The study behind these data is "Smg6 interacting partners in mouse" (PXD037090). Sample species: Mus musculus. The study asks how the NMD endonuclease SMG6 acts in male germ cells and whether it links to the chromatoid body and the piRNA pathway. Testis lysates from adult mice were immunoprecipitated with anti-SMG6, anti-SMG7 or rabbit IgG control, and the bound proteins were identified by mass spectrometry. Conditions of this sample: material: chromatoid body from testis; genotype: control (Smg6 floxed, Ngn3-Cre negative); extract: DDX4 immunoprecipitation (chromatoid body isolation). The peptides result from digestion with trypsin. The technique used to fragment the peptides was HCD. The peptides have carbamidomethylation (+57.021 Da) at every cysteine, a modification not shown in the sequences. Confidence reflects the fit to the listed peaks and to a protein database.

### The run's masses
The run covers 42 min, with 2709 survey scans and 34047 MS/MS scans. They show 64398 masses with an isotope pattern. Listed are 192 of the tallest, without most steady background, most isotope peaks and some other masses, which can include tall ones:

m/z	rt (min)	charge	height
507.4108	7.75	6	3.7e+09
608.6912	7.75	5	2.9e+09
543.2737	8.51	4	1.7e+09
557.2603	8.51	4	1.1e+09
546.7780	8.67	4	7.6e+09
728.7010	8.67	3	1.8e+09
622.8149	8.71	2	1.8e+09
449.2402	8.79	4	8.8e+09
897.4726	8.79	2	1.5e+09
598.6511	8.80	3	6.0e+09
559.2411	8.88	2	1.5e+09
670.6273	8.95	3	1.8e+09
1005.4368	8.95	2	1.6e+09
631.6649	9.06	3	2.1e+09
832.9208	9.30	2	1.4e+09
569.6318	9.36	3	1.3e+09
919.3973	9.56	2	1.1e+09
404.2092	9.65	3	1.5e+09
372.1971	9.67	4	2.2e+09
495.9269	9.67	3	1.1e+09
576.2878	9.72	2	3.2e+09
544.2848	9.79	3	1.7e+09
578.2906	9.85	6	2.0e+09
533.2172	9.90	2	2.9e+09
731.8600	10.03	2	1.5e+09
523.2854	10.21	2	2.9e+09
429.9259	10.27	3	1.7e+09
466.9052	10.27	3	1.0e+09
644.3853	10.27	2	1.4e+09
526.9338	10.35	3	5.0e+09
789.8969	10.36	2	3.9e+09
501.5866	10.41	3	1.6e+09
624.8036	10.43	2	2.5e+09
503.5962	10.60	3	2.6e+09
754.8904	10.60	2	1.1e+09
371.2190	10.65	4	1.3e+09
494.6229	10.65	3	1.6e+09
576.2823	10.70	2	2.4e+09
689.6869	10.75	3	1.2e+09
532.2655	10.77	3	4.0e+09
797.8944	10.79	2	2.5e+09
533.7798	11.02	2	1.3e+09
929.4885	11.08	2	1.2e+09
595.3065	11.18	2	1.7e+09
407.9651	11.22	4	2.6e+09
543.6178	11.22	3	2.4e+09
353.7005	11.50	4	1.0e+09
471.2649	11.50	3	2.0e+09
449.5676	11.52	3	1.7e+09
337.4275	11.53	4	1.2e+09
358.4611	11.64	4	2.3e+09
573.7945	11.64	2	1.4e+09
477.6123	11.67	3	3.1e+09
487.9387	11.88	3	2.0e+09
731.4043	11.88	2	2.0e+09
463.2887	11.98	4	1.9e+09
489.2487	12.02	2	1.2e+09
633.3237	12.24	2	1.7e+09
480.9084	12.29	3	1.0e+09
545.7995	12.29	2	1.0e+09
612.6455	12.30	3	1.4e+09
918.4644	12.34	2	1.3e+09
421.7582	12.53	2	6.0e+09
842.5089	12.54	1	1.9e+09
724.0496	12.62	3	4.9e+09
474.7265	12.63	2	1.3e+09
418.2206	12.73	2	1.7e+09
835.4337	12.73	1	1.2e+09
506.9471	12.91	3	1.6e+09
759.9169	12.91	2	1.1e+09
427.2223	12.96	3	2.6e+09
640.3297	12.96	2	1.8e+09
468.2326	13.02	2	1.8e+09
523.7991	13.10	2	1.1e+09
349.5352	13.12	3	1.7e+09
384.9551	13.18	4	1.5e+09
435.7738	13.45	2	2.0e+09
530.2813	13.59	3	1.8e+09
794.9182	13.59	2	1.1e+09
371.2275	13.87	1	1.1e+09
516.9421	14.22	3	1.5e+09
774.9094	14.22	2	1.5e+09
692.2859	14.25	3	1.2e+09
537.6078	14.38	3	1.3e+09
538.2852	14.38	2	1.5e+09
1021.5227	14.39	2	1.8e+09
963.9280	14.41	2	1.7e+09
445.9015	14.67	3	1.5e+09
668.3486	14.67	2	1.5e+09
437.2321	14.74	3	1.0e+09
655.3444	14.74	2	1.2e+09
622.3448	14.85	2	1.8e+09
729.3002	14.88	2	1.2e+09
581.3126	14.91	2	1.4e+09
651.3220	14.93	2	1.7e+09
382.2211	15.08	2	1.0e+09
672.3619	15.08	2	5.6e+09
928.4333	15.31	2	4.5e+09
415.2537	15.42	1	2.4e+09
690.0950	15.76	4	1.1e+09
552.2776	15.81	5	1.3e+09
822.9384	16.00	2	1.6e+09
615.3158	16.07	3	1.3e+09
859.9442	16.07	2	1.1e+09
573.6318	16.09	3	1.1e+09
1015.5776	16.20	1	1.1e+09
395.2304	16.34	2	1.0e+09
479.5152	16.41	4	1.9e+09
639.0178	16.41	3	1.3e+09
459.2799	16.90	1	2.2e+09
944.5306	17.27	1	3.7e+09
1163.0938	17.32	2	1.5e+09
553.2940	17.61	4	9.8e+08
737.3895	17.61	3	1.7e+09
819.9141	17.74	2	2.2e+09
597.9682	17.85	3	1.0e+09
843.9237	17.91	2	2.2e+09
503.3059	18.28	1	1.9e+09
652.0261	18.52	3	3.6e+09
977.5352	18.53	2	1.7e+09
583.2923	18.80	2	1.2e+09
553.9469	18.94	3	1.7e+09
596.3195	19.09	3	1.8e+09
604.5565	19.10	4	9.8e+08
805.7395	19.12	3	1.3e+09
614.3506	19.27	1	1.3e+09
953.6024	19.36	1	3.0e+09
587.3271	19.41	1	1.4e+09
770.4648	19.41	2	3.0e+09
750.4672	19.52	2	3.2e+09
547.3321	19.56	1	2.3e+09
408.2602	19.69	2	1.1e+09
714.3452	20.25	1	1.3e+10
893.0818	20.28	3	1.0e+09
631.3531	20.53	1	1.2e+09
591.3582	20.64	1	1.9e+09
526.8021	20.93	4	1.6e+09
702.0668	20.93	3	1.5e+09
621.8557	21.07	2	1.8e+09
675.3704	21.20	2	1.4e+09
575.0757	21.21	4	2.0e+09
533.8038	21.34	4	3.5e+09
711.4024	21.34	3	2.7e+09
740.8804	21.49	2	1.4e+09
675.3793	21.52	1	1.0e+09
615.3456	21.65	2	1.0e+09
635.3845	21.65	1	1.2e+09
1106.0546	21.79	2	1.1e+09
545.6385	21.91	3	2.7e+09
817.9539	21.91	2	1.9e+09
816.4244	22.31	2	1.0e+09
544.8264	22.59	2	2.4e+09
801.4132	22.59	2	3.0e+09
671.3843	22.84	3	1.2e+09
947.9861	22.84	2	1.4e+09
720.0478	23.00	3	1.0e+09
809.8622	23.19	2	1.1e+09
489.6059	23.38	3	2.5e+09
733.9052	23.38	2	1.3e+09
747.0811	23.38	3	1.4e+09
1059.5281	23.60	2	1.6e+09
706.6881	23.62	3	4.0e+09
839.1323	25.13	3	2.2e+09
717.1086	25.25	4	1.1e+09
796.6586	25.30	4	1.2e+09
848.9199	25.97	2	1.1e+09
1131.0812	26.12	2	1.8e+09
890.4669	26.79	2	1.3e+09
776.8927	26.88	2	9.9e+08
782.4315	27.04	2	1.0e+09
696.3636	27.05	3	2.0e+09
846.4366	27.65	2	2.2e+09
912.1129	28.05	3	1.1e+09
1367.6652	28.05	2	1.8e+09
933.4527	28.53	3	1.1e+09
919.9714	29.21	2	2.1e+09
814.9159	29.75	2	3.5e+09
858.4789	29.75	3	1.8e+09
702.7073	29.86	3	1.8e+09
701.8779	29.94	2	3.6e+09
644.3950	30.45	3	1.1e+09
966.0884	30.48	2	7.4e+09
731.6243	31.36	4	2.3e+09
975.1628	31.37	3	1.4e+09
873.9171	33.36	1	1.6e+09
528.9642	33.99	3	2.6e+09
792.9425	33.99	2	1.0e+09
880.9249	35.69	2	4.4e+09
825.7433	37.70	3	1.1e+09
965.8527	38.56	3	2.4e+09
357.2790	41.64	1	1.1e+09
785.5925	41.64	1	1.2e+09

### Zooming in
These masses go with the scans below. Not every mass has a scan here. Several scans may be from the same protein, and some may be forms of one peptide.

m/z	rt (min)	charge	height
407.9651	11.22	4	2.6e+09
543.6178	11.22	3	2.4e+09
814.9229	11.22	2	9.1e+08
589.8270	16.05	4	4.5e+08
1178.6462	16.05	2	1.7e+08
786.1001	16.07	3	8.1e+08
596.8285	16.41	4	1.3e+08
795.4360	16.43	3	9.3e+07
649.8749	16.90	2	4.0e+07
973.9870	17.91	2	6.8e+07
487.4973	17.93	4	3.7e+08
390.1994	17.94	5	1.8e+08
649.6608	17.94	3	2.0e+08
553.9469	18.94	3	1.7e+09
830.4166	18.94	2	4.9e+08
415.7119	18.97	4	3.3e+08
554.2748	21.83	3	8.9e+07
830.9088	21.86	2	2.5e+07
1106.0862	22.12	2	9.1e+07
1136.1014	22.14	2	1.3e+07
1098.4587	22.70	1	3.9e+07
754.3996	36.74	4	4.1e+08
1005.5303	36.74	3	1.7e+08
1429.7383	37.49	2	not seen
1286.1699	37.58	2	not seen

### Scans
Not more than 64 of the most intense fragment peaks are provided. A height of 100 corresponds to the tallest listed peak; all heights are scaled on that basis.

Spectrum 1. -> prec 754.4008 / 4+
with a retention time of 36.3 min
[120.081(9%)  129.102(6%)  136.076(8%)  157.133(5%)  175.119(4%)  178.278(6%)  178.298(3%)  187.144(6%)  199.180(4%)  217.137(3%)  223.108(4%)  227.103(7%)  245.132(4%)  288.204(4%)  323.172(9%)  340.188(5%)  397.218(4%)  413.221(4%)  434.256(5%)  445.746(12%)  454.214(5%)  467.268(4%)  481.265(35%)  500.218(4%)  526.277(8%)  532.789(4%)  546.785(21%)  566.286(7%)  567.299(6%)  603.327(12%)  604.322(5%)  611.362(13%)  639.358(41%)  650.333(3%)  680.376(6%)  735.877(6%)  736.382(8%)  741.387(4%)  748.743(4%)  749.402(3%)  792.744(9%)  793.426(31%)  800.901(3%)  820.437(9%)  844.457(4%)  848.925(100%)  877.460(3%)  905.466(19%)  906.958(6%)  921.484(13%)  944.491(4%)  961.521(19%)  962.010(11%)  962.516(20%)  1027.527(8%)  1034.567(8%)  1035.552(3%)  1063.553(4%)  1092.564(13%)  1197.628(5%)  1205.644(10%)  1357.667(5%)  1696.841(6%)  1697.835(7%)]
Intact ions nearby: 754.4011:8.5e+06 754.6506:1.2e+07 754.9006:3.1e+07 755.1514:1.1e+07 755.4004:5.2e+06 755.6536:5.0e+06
Candidates, best first:
- RGPGGTLPGPAMLIPELCYLTGLTDKMR - 90%
Fragment matches: 175.119 = y(1), 434.256 = y(3), 650.333 = y(5), 820.437 = y(7), 921.484 = y(8), 1034.567 = y(9), 1197.628 = y(10), 1357.667 = y(11), 735.877 = y(12)^2, 1696.841 = y(14), 848.925 = y(14)^2, 566.286 = y(14)^3, 905.466 = y(15)^2, 962.010 = y(16)^2, 1027.527 = y(17)^2, 741.387 = y(19)^3, 792.744 = y(21)^3, 526.277 = b(6), 639.358 = b(7), 793.426 = b(9), 397.218 = b(9)^2, 445.746 = b(10)^2, 961.521 = b(11), 481.265 = b(11)^2, 1092.564 = b(12), 546.785 = b(12)^2, 1205.644 = b(13), 603.327 = b(13)^2, 944.491 = b(11)-17, 611.362 = a(7), 217.137 = int ML-28, 227.103 = int PE, 245.132 = int ML, 323.172 = int PGPA, 340.188 = int IPE, 413.221 = int PAML, 454.214 = int PGPAM, 500.218 = int PELC, 567.299 = int PGPAML, 136.076 = imm(Y), 736.382 = y(12)^2 isotope, 962.516 = y(16)^2 isotope, 1697.835 = y(14) isotope

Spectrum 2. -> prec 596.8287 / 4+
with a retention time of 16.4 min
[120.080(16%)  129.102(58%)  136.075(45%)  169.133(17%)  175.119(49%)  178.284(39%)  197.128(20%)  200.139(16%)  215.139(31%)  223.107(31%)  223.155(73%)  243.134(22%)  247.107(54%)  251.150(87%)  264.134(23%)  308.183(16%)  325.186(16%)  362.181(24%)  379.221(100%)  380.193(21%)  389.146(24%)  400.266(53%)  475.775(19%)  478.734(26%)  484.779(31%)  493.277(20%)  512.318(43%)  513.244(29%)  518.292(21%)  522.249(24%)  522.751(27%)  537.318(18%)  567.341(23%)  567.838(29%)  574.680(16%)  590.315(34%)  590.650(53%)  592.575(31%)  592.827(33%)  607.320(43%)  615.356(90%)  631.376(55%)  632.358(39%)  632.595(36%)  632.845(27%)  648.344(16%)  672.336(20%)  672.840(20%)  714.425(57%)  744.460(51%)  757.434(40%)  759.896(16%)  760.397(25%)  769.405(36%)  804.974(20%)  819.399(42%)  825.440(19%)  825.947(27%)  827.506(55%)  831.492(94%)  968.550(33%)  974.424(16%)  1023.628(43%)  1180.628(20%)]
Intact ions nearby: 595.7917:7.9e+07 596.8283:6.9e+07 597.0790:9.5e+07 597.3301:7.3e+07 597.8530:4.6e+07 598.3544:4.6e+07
Candidates, best first:
- QYNQEITDLKQPVLVSQPKR - 90%
Fragment matches: 175.119 = y(1), 400.266 = y(3), 615.356 = y(5), 308.183 = y(5)^2, 714.425 = y(6), 827.506 = y(7), 1023.628 = y(9), 512.318 = y(9)^2, 804.974 = y(14)^2, 574.680 = y(15)^3, 567.341 = y(10)-18^2, 567.838 = y(10)-17^2, 389.146 = b(3)-17, 974.424 = b(8)-18, 672.336 = b(11)-18^2, 264.134 = a(2), 592.575 = parent-17^4, 325.186 = int QPV, 136.075 = imm(Y), 592.827 = parent-17^4 isotope, 672.840 = b(11)-18^2 isotope

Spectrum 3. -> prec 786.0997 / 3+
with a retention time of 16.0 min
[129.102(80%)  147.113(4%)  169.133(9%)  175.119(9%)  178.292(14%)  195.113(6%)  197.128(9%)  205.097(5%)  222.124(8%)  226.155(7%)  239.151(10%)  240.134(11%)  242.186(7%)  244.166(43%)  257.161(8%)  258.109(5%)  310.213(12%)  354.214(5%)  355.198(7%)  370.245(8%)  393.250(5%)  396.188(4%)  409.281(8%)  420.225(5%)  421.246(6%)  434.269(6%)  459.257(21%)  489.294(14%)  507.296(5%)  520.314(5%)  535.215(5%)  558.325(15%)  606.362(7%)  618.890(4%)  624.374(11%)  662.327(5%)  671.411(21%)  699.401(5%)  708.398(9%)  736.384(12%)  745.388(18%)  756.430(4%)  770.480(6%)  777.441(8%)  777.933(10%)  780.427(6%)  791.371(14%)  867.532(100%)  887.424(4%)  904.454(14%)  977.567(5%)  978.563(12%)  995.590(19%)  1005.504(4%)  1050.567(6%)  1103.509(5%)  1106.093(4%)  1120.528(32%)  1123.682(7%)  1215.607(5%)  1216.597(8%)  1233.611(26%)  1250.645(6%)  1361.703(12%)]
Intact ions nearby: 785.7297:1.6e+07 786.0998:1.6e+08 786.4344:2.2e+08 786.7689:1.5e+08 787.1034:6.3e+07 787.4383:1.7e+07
Candidates, best first:
- KQYNQEITDLKQPVLVSQPK - 99%
Fragment matches: 147.113 = y(1), 244.166 = y(2), 459.257 = y(4), 558.325 = y(5), 671.411 = y(6), 770.480 = y(7), 867.532 = y(8), 434.269 = y(8)^2, 995.590 = y(9), 1123.682 = y(10), 618.890 = y(11)^2, 1050.567 = y(18)^2, 257.161 = b(2), 420.225 = b(3), 662.327 = b(5), 791.371 = b(6), 396.188 = b(6)^2, 904.454 = b(7), 1005.504 = b(8), 1120.528 = b(9), 1233.611 = b(10), 1361.703 = b(11), 745.388 = b(12)^2, 129.102 = y(1)-18, 226.155 = y(2)-18, 354.214 = y(3)-18, 355.198 = y(3)-17, 978.563 = y(9)-17, 489.294 = y(9)-18^2, 1106.093 = y(19)-17^2, 239.151 = b(2)-18, 240.134 = b(2)-17, 887.424 = b(7)-17, 1103.509 = b(9)-17, 1215.607 = b(10)-18, 1216.597 = b(10)-17, 736.384 = b(12)-18^2, 780.427 = parent-17^3, 169.133 = int PV-28, 197.128 = int PV, 242.186 = int LK, 258.109 = int QE, 310.213 = int PVL, 370.245 = int LKQ, 409.281 = int PVLV, 535.215 = int YNQE, 624.374 = int PVLVSQ

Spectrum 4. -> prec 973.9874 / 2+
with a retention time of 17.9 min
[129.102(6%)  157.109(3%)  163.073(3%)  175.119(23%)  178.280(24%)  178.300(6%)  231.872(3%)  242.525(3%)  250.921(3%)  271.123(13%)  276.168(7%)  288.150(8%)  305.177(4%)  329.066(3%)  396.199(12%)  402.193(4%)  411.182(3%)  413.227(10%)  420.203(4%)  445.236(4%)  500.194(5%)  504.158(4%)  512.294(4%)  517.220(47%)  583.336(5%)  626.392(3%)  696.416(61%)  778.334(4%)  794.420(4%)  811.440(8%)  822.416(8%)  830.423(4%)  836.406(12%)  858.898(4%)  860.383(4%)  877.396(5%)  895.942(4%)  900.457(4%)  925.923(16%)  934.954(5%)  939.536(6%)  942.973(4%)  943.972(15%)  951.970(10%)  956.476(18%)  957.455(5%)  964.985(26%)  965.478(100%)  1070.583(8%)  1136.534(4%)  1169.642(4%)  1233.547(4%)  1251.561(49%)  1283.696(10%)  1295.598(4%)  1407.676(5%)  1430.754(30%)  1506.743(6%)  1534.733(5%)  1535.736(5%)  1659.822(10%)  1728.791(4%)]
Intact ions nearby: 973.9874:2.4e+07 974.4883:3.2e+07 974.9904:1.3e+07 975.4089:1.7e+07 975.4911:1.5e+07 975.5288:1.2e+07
Candidates, best first:
- MRNDFNVMKDLAVHTR - 99%
Fragment matches: 175.119 = y(1), 276.168 = y(2), 413.227 = y(3), 512.294 = y(4), 583.336 = y(5), 696.416 = y(6), 811.440 = y(7), 939.536 = y(8), 1070.583 = y(9), 1169.642 = y(10), 1283.696 = y(11), 1430.754 = y(12), 1659.822 = y(14), 830.423 = y(14)^2, 288.150 = b(2), 402.193 = b(3), 517.220 = b(4), 778.334 = b(6), 877.396 = b(7), 1136.534 = b(9), 1251.561 = b(10), 1534.733 = b(13), 836.406 = b(14)^2, 157.109 = y(1)-18, 396.199 = y(3)-17, 794.420 = y(7)-17, 271.123 = b(2)-17, 500.194 = b(4)-17, 860.383 = b(7)-17, 1233.547 = b(10)-18, 964.985 = parent-18^2, 965.478 = parent-17^2, 1535.736 = b(13) isotope

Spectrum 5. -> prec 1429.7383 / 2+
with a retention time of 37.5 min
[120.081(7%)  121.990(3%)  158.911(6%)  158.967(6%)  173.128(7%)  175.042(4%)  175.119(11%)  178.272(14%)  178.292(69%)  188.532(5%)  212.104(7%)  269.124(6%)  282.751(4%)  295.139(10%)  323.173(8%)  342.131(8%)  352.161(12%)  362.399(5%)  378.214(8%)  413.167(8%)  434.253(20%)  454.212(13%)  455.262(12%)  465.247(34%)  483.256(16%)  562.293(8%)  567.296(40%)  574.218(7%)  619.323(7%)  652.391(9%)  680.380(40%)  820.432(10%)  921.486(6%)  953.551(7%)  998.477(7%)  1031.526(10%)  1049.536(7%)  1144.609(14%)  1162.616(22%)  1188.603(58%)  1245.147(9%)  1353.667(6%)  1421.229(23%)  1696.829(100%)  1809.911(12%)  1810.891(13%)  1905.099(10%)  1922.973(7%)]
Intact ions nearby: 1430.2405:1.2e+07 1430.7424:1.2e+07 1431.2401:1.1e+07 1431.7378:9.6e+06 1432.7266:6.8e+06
Against scan 1, the neutral mass is about 156.11 Da lighter. Recurring here: that scan's y(1), y(3), y(7), y(8) and y(14). Moved by the same mass: that scan's b(7) to 483.256 (b(6) here), b(13) to 1049.536 (b(12) here).
Candidates, best first:
- GPGGTLPGPAMLIPELCYLTGLTDKMR - 90%
Fragment matches: 175.119 = y(1), 434.253 = y(3), 820.432 = y(7), 921.486 = y(8), 1696.829 = y(14), 1809.911 = y(15), 1922.973 = y(16), 1188.603 = y(21)^2, 1245.147 = y(22)^2, 212.104 = b(3), 269.124 = b(4), 483.256 = b(6), 1049.536 = b(12), 1162.616 = b(13), 352.161 = b(5)-18, 465.247 = b(6)-18, 562.293 = b(7)-18, 619.323 = b(8)-18, 1031.526 = b(12)-18, 1144.609 = b(13)-18, 455.262 = a(6), 1421.229 = parent-17^2, 323.173 = int PGPA, 454.212 = int PGPAM, 567.296 = int PGPAML

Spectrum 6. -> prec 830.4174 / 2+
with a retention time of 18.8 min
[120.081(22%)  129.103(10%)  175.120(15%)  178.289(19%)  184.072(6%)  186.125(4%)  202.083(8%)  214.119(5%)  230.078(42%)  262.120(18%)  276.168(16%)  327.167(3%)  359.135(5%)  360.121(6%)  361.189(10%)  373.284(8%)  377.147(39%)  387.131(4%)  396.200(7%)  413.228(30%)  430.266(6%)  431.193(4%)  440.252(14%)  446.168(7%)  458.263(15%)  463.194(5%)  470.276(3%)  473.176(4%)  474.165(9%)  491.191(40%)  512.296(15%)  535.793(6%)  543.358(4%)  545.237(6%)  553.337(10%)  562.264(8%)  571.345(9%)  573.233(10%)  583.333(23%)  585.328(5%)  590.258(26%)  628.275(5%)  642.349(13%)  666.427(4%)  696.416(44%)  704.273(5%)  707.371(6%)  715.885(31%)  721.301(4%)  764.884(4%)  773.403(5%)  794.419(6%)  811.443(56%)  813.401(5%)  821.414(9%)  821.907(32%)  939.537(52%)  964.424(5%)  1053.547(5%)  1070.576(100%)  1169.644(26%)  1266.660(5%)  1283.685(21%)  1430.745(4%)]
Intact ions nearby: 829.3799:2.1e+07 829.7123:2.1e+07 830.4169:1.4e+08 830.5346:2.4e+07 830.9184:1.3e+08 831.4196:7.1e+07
Against scan 4, this peptide measures about 287.14 Da lighter. Recurring here: scan 4's y(4), y(5), y(6), y(7), y(8), y(9), y(10) and y(11). Shifted by that mass: scan 4's b(4) to 230.078 (b(2) here), b(6) to 491.191 (b(4) here), b(7) to 590.258 (b(5) here), b(10) to 964.424 (b(8) here).
Candidates, best first:
- NDFNVMKDLAVHTR - 99%
Fragment matches: 175.120 = y(1), 276.168 = y(2), 413.228 = y(3), 512.296 = y(4), 583.333 = y(5), 696.416 = y(6), 811.443 = y(7), 939.537 = y(8), 470.276 = y(8)^2, 1070.576 = y(9), 535.793 = y(9)^2, 1169.644 = y(10), 585.328 = y(10)^2, 1283.685 = y(11), 642.349 = y(11)^2, 715.885 = y(12)^2, 773.403 = y(13)^2, 230.078 = b(2), 377.147 = b(3), 491.191 = b(4), 590.258 = b(5), 721.301 = b(6), 964.424 = b(8), 396.200 = y(3)-17, 794.419 = y(7)-17, 1053.547 = y(9)-17, 1266.660 = y(11)-17, 707.371 = y(12)-17^2, 764.884 = y(13)-17^2, 359.135 = b(3)-18, 360.121 = b(3)-17, 473.176 = b(4)-18, 474.165 = b(4)-17, 573.233 = b(5)-17, 704.273 = b(6)-17, 202.083 = a(2), 463.194 = a(4), 562.264 = a(5), 821.414 = parent-18^2, 821.907 = parent-17^2, 186.125 = int NV-28, 214.119 = int NV, 262.120 = int FN, 361.189 = int FNV, 120.081 = imm(F)

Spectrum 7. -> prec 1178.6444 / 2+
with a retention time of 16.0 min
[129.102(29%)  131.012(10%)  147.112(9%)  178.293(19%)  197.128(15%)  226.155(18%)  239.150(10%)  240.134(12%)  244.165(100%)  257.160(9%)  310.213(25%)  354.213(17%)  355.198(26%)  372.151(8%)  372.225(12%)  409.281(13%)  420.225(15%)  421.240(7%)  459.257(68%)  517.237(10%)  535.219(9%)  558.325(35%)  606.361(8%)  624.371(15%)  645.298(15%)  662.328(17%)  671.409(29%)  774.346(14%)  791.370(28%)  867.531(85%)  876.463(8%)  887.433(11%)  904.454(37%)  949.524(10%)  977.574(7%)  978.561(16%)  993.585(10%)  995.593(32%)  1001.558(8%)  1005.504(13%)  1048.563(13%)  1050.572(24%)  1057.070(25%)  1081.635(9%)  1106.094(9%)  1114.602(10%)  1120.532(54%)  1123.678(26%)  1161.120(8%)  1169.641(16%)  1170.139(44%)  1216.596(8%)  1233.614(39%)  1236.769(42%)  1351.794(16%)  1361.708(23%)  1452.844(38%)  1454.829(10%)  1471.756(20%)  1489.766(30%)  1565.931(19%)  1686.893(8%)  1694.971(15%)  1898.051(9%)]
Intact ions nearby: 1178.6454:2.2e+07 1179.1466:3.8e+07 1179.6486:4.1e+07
Same neutral mass as scan 3, in a different charge state and at about the same time. Recurring here: scan 3's y(2), y(4), y(5), y(6), y(8), y(9), y(10) and y(18)^2.
Candidates, best first:
- KQYNQEITDLKQPVLVSQPK - 99%
Fragment matches: 147.112 = y(1), 244.165 = y(2), 372.225 = y(3), 459.257 = y(4), 558.325 = y(5), 671.409 = y(6), 867.531 = y(8), 995.593 = y(9), 1123.678 = y(10), 1236.769 = y(11), 1351.794 = y(12), 1452.844 = y(13), 1565.931 = y(14), 1694.971 = y(15), 1050.572 = y(18)^2, 1114.602 = y(19)^2, 257.160 = b(2), 420.225 = b(3), 662.328 = b(5), 791.370 = b(6), 904.454 = b(7), 1005.504 = b(8), 1120.532 = b(9), 1233.614 = b(10), 1361.708 = b(11), 1489.766 = b(12), 1898.051 = b(16), 949.524 = b(16)^2, 1057.070 = b(18)^2, 129.102 = y(1)-18, 226.155 = y(2)-18, 354.213 = y(3)-18, 355.198 = y(3)-17, 977.574 = y(9)-18, 978.561 = y(9)-17, 1106.094 = y(19)-17^2, 239.150 = b(2)-18, 240.134 = b(2)-17, 517.237 = b(4)-17, 645.298 = b(5)-17, 774.346 = b(6)-17, 887.433 = b(7)-17, 1216.596 = b(10)-17, 1471.756 = b(12)-18, 1048.563 = b(18)-17^2, 876.463 = a(7), 1169.641 = parent-18^2, 1170.139 = parent-17^2, 197.128 = int PV, 310.213 = int PVL, 372.151 = int NQE, 409.281 = int PVLV, 535.219 = int YNQE, 624.371 = int PVLVSQ

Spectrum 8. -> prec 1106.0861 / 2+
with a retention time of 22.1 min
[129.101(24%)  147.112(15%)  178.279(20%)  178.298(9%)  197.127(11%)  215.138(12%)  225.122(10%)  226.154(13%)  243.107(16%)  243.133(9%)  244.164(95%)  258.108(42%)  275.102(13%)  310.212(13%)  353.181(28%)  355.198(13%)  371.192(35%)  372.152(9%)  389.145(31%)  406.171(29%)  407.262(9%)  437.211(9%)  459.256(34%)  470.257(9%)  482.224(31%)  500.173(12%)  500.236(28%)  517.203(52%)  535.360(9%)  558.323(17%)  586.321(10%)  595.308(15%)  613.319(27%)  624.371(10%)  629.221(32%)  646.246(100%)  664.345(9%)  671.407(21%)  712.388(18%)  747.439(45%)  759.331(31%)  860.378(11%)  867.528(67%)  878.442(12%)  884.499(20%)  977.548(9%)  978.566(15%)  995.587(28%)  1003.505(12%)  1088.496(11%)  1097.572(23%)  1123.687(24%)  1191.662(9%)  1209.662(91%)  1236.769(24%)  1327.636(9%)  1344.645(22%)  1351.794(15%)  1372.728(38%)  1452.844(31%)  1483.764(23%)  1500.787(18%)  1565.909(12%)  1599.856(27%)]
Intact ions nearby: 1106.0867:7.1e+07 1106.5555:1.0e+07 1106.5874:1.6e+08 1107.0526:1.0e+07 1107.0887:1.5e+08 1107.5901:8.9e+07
Compared with scan 7, this peptide measures about 145.12 Da lighter. Shared peaks include that scan's y(6), y(8), y(9), y(10), y(11), y(12), y(13) and y(14). Shifted by that mass: scan 7's b(3) to 275.102 (b(2) here), b(5) to 517.203 (b(4) here), b(6) to 646.246 (b(5) here), b(7) to 759.331 (b(6) here), b(8) to 860.378 (b(7) here).
Candidates, best first:
- [Gln->pyro-Glu]-QYNQEITDLKQPVLVSQPK - 99%
Fragment matches: 147.112 = y(1), 244.164 = y(2), 459.256 = y(4), 558.323 = y(5), 671.407 = y(6), 867.528 = y(8), 995.587 = y(9), 1123.687 = y(10), 1236.769 = y(11), 1351.794 = y(12), 1452.844 = y(13), 1565.909 = y(14), 275.102 = b(2), 389.145 = b(3), 517.203 = b(4), 646.246 = b(5), 759.331 = b(6), 860.378 = b(7), 1088.496 = b(9), 1344.645 = b(11), 129.101 = y(1)-18, 226.154 = y(2)-18, 355.198 = y(3)-17, 978.566 = y(9)-17, 500.173 = b(4)-17, 629.221 = b(5)-17, 1097.572 = parent-17^2, 197.127 = int PV, 215.138 = int IT, 243.107 = int NQ, 258.108 = int QE, 310.212 = int PVL, 372.152 = int NQE, 406.171 = int YNQ, 624.371 = int PVLVSQ
Further peaks fit a co-eluting peptide: ELQELVQYPVEHPDKFLK [z=2] - 243.133 = b(2), 371.192 = b(3), 407.262 = y(3), 500.236 = b(4), 535.360 = y(4), 613.319 = b(5), 712.388 = b(6), 747.439 = y(6), 884.499 = y(7), 1003.505 = b(8), 1209.662 = y(10), 1372.728 = y(11), 1500.787 = y(12), 1599.856 = y(13)

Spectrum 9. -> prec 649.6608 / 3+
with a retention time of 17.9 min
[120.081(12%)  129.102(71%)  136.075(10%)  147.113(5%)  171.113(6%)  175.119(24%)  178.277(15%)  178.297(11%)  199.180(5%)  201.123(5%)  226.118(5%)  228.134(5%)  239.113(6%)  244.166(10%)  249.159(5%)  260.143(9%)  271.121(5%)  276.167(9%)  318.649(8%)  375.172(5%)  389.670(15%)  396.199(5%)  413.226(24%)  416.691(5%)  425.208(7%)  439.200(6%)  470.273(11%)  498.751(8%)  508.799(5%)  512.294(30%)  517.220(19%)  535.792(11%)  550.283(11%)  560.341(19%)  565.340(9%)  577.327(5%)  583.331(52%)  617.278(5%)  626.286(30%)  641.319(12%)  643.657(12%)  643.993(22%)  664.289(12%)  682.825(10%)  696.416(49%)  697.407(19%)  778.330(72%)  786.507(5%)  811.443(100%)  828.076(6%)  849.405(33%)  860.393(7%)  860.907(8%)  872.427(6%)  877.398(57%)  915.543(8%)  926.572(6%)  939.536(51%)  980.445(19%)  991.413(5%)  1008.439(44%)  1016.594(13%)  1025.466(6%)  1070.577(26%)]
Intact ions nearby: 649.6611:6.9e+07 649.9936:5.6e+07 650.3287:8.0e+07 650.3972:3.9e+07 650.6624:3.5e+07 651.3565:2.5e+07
The same neutral mass as scan 4, in a different charge state and at about the same time. Shared peaks include that scan's y(2), y(3), y(4), y(5), y(6), y(7), y(8) and y(9).
Candidates, best first:
- MRNDFNVMKDLAVHTR - 99%
Fragment matches: 175.119 = y(1), 276.167 = y(2), 413.226 = y(3), 512.294 = y(4), 583.331 = y(5), 696.416 = y(6), 811.443 = y(7), 939.536 = y(8), 470.273 = y(8)^2, 1070.577 = y(9), 535.792 = y(9)^2, 517.220 = b(4), 664.289 = b(5), 778.330 = b(6), 389.670 = b(6)^2, 877.398 = b(7), 439.200 = b(7)^2, 1008.439 = b(8), 626.286 = b(10)^2, 682.825 = b(11)^2, 396.199 = y(3)-17, 271.121 = b(2)-17, 991.413 = b(8)-17, 617.278 = b(10)-18^2, 849.405 = a(7), 980.445 = a(8), 643.657 = parent-18^3, 171.113 = int AV, 239.113 = int HT, 260.143 = int MK, 375.172 = int MKD, 120.081 = imm(F), 643.993 = parent-18^3 isotope

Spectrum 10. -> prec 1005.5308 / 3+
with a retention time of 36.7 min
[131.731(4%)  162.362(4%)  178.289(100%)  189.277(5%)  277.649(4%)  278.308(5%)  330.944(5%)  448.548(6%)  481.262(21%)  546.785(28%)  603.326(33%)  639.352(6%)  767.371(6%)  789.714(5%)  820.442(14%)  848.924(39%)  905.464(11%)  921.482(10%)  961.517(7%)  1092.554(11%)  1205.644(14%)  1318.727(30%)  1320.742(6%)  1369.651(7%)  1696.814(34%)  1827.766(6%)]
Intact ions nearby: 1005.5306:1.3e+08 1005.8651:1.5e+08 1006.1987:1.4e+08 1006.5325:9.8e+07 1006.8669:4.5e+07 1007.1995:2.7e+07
Same neutral mass as scan 1, at another charge and at about the same time. The peaks in common include that scan's b(12)^2, b(13), b(13)^2, y(7), y(8), y(14), y(14)^2 and y(15)^2.
Candidates, best first:
- RGPGGTLPGPAMLIPELCYLTGLTDKMR - 90%
Fragment matches: 820.442 = y(7), 921.482 = y(8), 1696.814 = y(14), 848.924 = y(14)^2, 905.464 = y(15)^2, 639.352 = b(7), 961.517 = b(11), 481.262 = b(11)^2, 1092.554 = b(12), 546.785 = b(12)^2, 1205.644 = b(13), 603.326 = b(13)^2, 1318.727 = b(14)

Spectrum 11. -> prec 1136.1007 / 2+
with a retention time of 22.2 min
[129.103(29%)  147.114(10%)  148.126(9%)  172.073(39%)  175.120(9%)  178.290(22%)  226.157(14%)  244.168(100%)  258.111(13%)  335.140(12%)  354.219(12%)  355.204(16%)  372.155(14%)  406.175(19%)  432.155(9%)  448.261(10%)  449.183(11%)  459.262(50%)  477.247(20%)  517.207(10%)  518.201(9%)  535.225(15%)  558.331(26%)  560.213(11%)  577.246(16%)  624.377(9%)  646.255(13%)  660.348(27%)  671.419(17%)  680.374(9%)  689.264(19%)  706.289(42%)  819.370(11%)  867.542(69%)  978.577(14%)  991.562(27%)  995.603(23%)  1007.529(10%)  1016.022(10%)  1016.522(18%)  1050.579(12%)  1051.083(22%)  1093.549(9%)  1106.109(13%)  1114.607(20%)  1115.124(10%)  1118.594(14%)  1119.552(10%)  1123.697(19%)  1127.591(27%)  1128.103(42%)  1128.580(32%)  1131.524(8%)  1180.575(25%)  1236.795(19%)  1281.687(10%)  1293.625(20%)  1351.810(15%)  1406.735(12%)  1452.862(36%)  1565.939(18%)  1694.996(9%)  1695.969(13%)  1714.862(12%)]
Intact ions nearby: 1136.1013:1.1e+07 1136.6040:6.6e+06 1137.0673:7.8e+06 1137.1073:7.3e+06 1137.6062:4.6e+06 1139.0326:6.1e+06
Compared with scan 8, the neutral mass is about 60.03 Da heavier. Shared peaks include scan 8's y(6), y(8), y(9), y(10), y(11), y(12), y(13) and y(14). Shifted by that mass: that scan's b(2) to 335.140, b(3) to 449.183, b(4) to 577.246, b(5) to 706.289, b(6) to 819.370.
Candidates, best first:
- [Carbamyl]-QYNQEITDLKQPVLVSQPK - 90%
Fragment matches: 147.114 = y(1), 244.168 = y(2), 459.262 = y(4), 558.331 = y(5), 671.419 = y(6), 867.542 = y(8), 995.603 = y(9), 1123.697 = y(10), 1236.795 = y(11), 1351.810 = y(12), 1452.862 = y(13), 1565.939 = y(14), 1694.996 = y(15), 1050.579 = y(18)^2, 172.073 = b(1), 335.140 = b(2), 449.183 = b(3), 577.246 = b(4), 706.289 = b(5), 819.370 = b(6), 129.103 = y(1)-18, 226.157 = y(2)-18, 354.219 = y(3)-18, 355.204 = y(3)-17, 978.577 = y(9)-17, 432.155 = b(3)-17, 560.213 = b(4)-17, 689.264 = b(5)-17, 1131.524 = b(9)-17, 1127.591 = parent-17^2, 258.111 = int QE, 372.155 = int NQE, 406.175 = int YNQ, 535.225 = int YNQE, 624.377 = int PVLVSQ, 1051.083 = y(18)^2 isotope, 1128.103 = parent-17^2 isotope

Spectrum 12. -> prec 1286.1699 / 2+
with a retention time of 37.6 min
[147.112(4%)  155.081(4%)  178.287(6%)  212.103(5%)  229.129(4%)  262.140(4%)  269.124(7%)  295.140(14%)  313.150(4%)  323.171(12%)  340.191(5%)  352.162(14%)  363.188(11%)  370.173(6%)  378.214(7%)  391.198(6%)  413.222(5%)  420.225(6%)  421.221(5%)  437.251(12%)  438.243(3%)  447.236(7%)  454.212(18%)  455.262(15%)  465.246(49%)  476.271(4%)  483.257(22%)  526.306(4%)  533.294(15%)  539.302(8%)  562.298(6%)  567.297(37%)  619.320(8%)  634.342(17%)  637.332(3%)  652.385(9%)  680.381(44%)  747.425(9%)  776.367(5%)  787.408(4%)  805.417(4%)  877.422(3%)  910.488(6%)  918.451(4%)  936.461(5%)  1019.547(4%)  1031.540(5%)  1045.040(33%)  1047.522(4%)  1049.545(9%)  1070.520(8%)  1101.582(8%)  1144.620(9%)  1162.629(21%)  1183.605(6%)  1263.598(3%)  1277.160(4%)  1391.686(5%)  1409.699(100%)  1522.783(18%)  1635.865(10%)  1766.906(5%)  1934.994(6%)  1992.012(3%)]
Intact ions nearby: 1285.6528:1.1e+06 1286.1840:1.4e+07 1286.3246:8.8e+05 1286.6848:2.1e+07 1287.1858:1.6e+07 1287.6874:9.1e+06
Against scan 5, the neutral mass is about 287.14 Da lighter. The peaks in common include that scan's b(3), b(4), b(6), b(12) and b(13). Shifted by that mass: scan 5's y(3) to 147.112 (y(1) here), y(7) to 533.294 (y(5) here), y(8) to 634.342 (y(6) here), y(14) to 1409.699 (y(12) here), y(15) to 1522.783 (y(13) here).
Candidates, best first:
- GPGGTLPGPAMLIPELCYLTGLTDK - 90%
Fragment matches: 147.112 = y(1), 262.140 = y(2), 363.188 = y(3), 476.271 = y(4), 533.294 = y(5), 634.342 = y(6), 747.425 = y(7), 910.488 = y(8), 1070.520 = y(9), 1183.605 = y(10), 1409.699 = y(12), 1522.783 = y(13), 1635.865 = y(14), 1766.906 = y(15), 1934.994 = y(17), 1992.012 = y(18), 1045.040 = y(19)^2, 1101.582 = y(20)^2, 155.081 = b(2), 212.103 = b(3), 269.124 = b(4), 370.173 = b(5), 483.257 = b(6), 637.332 = b(8), 805.417 = b(10), 936.461 = b(11), 1049.545 = b(12), 1162.629 = b(13), 1391.686 = y(12)-18, 352.162 = b(5)-18, 465.246 = b(6)-18, 562.298 = b(7)-18, 619.320 = b(8)-18, 787.408 = b(10)-18, 918.451 = b(11)-18, 1031.540 = b(12)-18, 1144.620 = b(13)-18, 455.262 = a(6), 1277.160 = parent-18^2, 313.150 = int PGGT, 323.171 = int PGPA, 413.222 = int PAML, 454.212 = int PGPAM, 526.306 = int PAMLI, 567.297 = int PGPAML, 776.367 = int PELCYL

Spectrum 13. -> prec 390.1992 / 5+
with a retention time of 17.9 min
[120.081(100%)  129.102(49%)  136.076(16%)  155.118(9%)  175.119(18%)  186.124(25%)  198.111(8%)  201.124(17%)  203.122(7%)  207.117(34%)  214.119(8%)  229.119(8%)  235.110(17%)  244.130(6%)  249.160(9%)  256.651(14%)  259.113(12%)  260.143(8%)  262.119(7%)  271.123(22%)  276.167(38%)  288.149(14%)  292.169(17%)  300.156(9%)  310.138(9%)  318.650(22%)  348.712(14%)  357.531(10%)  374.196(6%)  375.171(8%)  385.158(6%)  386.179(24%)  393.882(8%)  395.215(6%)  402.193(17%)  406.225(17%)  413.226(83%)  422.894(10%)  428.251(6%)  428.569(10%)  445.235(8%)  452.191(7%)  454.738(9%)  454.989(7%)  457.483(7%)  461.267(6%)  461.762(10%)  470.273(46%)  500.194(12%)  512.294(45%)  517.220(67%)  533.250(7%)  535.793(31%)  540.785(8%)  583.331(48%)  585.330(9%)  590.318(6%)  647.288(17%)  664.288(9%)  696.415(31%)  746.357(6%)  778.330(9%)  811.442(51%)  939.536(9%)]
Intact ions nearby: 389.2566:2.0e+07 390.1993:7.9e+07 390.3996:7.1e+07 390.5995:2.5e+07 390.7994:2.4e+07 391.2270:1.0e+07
Same neutral mass as scan 4, at another charge and at about the same time. Shared peaks include that scan's y(1), y(2), y(3), y(4), y(5), y(6), y(7) and y(8).
Candidates, best first:
- MRNDFNVMKDLAVHTR - 99%
Fragment matches: 175.119 = y(1), 276.167 = y(2), 413.226 = y(3), 207.117 = y(3)^2, 512.294 = y(4), 256.651 = y(4)^2, 583.331 = y(5), 292.169 = y(5)^2, 696.415 = y(6), 348.712 = y(6)^2, 811.442 = y(7), 406.225 = y(7)^2, 939.536 = y(8), 470.273 = y(8)^2, 535.793 = y(9)^2, 357.531 = y(9)^3, 585.330 = y(10)^2, 428.569 = y(11)^3, 288.149 = b(2), 402.193 = b(3), 517.220 = b(4), 259.113 = b(4)^2, 664.288 = b(5), 778.330 = b(6), 395.215 = y(3)-18, 198.111 = y(3)-18^2, 461.267 = y(8)-18^2, 461.762 = y(8)-17^2, 271.123 = b(2)-17, 500.194 = b(4)-17, 374.196 = a(3), 186.124 = int NV-28, 201.124 = int DL-28, 214.119 = int NV, 229.119 = int DL, 244.130 = int KD, 260.143 = int MK, 262.119 = int FN, 300.156 = int DLA, 375.171 = int MKD, 386.179 = int RND, 428.251 = int KDLA, 533.250 = int RNDF, 120.081 = imm(F)

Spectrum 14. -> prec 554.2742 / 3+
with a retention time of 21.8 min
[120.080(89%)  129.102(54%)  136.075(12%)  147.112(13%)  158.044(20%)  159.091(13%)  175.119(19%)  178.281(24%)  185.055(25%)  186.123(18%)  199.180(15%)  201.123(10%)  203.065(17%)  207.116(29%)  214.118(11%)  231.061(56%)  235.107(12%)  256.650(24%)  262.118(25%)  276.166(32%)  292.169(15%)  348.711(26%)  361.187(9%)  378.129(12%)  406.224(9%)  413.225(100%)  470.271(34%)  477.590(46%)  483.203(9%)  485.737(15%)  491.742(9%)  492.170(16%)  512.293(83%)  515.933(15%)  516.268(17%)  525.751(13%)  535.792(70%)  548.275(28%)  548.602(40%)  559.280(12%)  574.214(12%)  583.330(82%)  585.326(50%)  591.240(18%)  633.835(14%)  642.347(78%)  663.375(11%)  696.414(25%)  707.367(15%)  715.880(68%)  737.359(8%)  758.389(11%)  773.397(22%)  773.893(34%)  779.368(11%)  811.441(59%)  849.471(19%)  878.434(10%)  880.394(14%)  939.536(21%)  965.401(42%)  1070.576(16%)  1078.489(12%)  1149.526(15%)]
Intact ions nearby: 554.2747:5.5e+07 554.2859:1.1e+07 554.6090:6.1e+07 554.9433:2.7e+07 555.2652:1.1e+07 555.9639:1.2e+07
Against scan 6, the neutral mass is about 0.98 Da heavier. Recurring here: that scan's y(8), y(8)^2, y(9), y(9)^2, y(10)^2, y(11)^2, y(12)^2 and y(13)^2. Shifted by that mass: that scan's b(2) to 231.061, b(3) to 378.129, b(4) to 492.170, b(5) to 591.240, b(8) to 965.401.
Candidates, best first:
- N[Deamidated]DFNVMKDLAVHTR - 99%
Fragment matches: 175.119 = y(1), 276.166 = y(2), 413.225 = y(3), 207.116 = y(3)^2, 512.293 = y(4), 256.650 = y(4)^2, 583.330 = y(5), 292.169 = y(5)^2, 696.414 = y(6), 348.711 = y(6)^2, 811.441 = y(7), 406.224 = y(7)^2, 939.536 = y(8), 470.271 = y(8)^2, 1070.576 = y(9), 535.792 = y(9)^2, 585.326 = y(10)^2, 642.347 = y(11)^2, 715.880 = y(12)^2, 477.590 = y(12)^3, 773.397 = y(13)^2, 515.933 = y(13)^3, 231.061 = b(2), 378.129 = b(3), 492.170 = b(4), 591.240 = b(5), 965.401 = b(8), 483.203 = b(8)^2, 1078.489 = b(9), 1149.526 = b(10), 633.835 = y(11)-17^2, 707.367 = y(12)-17^2, 574.214 = b(5)-17, 203.065 = a(2), 548.275 = parent-18^3, 548.602 = parent-17^3, 186.123 = int NV-28, 214.118 = int NV, 262.118 = int FN, 361.187 = int FNV, 120.080 = imm(F), 516.268 = y(13)^3 isotope, 773.893 = y(13)^2 isotope

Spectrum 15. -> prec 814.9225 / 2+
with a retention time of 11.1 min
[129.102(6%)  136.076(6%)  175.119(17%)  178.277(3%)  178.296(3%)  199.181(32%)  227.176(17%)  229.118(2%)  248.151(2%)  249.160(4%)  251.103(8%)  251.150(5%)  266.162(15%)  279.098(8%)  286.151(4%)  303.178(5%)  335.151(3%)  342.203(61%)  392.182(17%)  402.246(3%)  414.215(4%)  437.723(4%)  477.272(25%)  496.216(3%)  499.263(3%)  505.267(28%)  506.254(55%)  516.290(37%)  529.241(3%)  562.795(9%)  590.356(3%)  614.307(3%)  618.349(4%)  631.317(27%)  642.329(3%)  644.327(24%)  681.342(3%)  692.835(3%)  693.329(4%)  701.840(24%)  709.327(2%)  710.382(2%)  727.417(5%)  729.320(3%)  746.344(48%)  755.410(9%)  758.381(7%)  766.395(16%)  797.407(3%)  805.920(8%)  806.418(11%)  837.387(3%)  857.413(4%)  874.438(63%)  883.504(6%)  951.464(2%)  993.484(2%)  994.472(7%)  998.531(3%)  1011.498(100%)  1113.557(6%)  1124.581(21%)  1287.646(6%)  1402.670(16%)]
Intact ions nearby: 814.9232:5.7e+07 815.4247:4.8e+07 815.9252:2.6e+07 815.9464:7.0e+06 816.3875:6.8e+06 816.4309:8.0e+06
Candidates, best first:
- LIDYIHKDDNVQR - 99%
Fragment matches: 175.119 = y(1), 303.178 = y(2), 402.246 = y(3), 516.290 = y(4), 631.317 = y(5), 746.344 = y(6), 874.438 = y(7), 437.723 = y(7)^2, 1011.498 = y(8), 506.254 = y(8)^2, 1124.581 = y(9), 562.795 = y(9)^2, 1287.646 = y(10), 644.327 = y(10)^2, 1402.670 = y(11), 701.840 = y(11)^2, 758.381 = y(12)^2, 227.176 = b(2), 342.203 = b(3), 505.267 = b(4), 618.349 = b(5), 755.410 = b(6), 883.504 = b(7), 998.531 = b(8), 1113.557 = b(9), 614.307 = b(10)^2, 286.151 = y(2)-17, 499.263 = y(4)-17, 729.320 = y(6)-17, 857.413 = y(7)-17, 993.484 = y(8)-18, 994.472 = y(8)-17, 692.835 = y(11)-18^2, 693.329 = y(11)-17^2, 199.181 = a(2), 477.272 = a(4), 590.356 = a(5), 727.417 = a(6), 805.920 = parent-18^2, 806.418 = parent-17^2, 229.118 = int ID, 251.103 = int DY-28, 251.150 = int IH, 266.162 = int HK, 279.098 = int DY, 392.182 = int IDY, 414.215 = int YIH, 496.216 = int HKDD, 529.241 = int DYIH, 136.076 = imm(Y)

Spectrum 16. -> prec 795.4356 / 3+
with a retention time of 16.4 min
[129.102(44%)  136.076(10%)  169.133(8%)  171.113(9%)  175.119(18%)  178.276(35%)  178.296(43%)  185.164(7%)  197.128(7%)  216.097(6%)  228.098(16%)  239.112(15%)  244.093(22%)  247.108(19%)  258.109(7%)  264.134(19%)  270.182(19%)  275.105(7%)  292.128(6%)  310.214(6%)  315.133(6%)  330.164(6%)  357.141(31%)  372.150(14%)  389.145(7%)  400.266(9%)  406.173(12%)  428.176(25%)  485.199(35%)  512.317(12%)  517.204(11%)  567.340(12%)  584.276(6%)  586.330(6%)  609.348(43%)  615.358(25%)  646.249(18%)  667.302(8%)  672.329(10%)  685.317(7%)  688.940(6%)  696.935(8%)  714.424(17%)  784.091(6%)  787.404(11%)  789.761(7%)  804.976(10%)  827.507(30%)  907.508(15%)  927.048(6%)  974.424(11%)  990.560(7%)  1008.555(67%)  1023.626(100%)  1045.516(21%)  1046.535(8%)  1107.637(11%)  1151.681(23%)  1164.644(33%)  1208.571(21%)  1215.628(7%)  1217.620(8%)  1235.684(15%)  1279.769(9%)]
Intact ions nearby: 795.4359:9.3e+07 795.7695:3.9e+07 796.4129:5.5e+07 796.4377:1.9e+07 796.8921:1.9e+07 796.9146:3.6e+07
Same neutral mass as scan 2, at another charge and at about the same time. The peaks in common include scan 2's y(1), y(3), y(5), y(6), y(7), y(9), y(9)^2 and y(14)^2.
Candidates, best first:
- QYNQEITDLKQPVLVSQPKR - 99%
Fragment matches: 175.119 = y(1), 400.266 = y(3), 615.358 = y(5), 714.424 = y(6), 827.507 = y(7), 1023.626 = y(9), 512.317 = y(9)^2, 1151.681 = y(10), 1279.769 = y(11), 696.935 = y(12)^2, 804.976 = y(14)^2, 292.128 = b(2), 406.173 = b(3), 567.340 = y(10)-18^2, 275.105 = b(2)-17, 389.145 = b(3)-17, 517.204 = b(4)-17, 646.249 = b(5)-17, 974.424 = b(8)-18, 672.329 = b(11)-18^2, 264.134 = a(2), 789.761 = parent-17^3, 310.214 = int PVL, 330.164 = int ITD, 372.150 = int NQE, 136.076 = imm(Y)

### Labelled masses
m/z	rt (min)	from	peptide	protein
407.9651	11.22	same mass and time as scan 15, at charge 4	LIDYIHKDDNVQR	Piwil1
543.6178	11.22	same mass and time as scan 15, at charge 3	LIDYIHKDDNVQR	Piwil1
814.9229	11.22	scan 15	LIDYIHKDDNVQR	Piwil1
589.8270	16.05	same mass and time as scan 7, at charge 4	KQYNQEITDLKQPVLVSQPK	Piwil1
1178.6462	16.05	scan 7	KQYNQEITDLKQPVLVSQPK	Piwil1
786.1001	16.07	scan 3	KQYNQEITDLKQPVLVSQPK	Piwil1
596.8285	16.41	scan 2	QYNQEITDLKQPVLVSQPKR	Piwil1
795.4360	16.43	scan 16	QYNQEITDLKQPVLVSQPKR	Piwil1
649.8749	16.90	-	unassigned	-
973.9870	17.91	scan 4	MRNDFNVMKDLAVHTR	Piwil1
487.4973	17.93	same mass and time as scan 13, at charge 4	MRNDFNVMKDLAVHTR	Piwil1
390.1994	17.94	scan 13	MRNDFNVMKDLAVHTR	Piwil1
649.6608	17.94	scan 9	MRNDFNVMKDLAVHTR	Piwil1
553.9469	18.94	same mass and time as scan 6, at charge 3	NDFNVMKDLAVHTR	Piwil1
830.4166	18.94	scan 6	NDFNVMKDLAVHTR	Piwil1
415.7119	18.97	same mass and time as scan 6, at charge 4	NDFNVMKDLAVHTR	Piwil1
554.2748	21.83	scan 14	N[Deamidated]DFNVMKDLAVHTR	Piwil1
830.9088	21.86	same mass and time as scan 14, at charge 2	N[Deamidated]DFNVMKDLAVHTR	Piwil1
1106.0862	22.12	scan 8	[Gln->pyro-Glu]-QYNQEITDLKQPVLVSQPK	Piwil1
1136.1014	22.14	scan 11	[Carbamyl]-QYNQEITDLKQPVLVSQPK	Piwil1
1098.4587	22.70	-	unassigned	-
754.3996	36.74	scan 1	RGPGGTLPGPAMLIPELCYLTGLTDKMR	Piwil1
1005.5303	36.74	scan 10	RGPGGTLPGPAMLIPELCYLTGLTDKMR	Piwil1
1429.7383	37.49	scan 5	GPGGTLPGPAMLIPELCYLTGLTDKMR	Piwil1
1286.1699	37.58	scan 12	GPGGTLPGPAMLIPELCYLTGLTDK	Piwil1

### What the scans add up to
- Scans 1, 2, 3, 4, 5, 6, 7, 8, 9, 10, 11, 12, 13, 14, 15 and 16: 9 peptides of Piwi-like protein 1 (Piwil1, Q9JMB7). These scans cover residues 349-369, 371-412 and 425-437 of its 862 residues.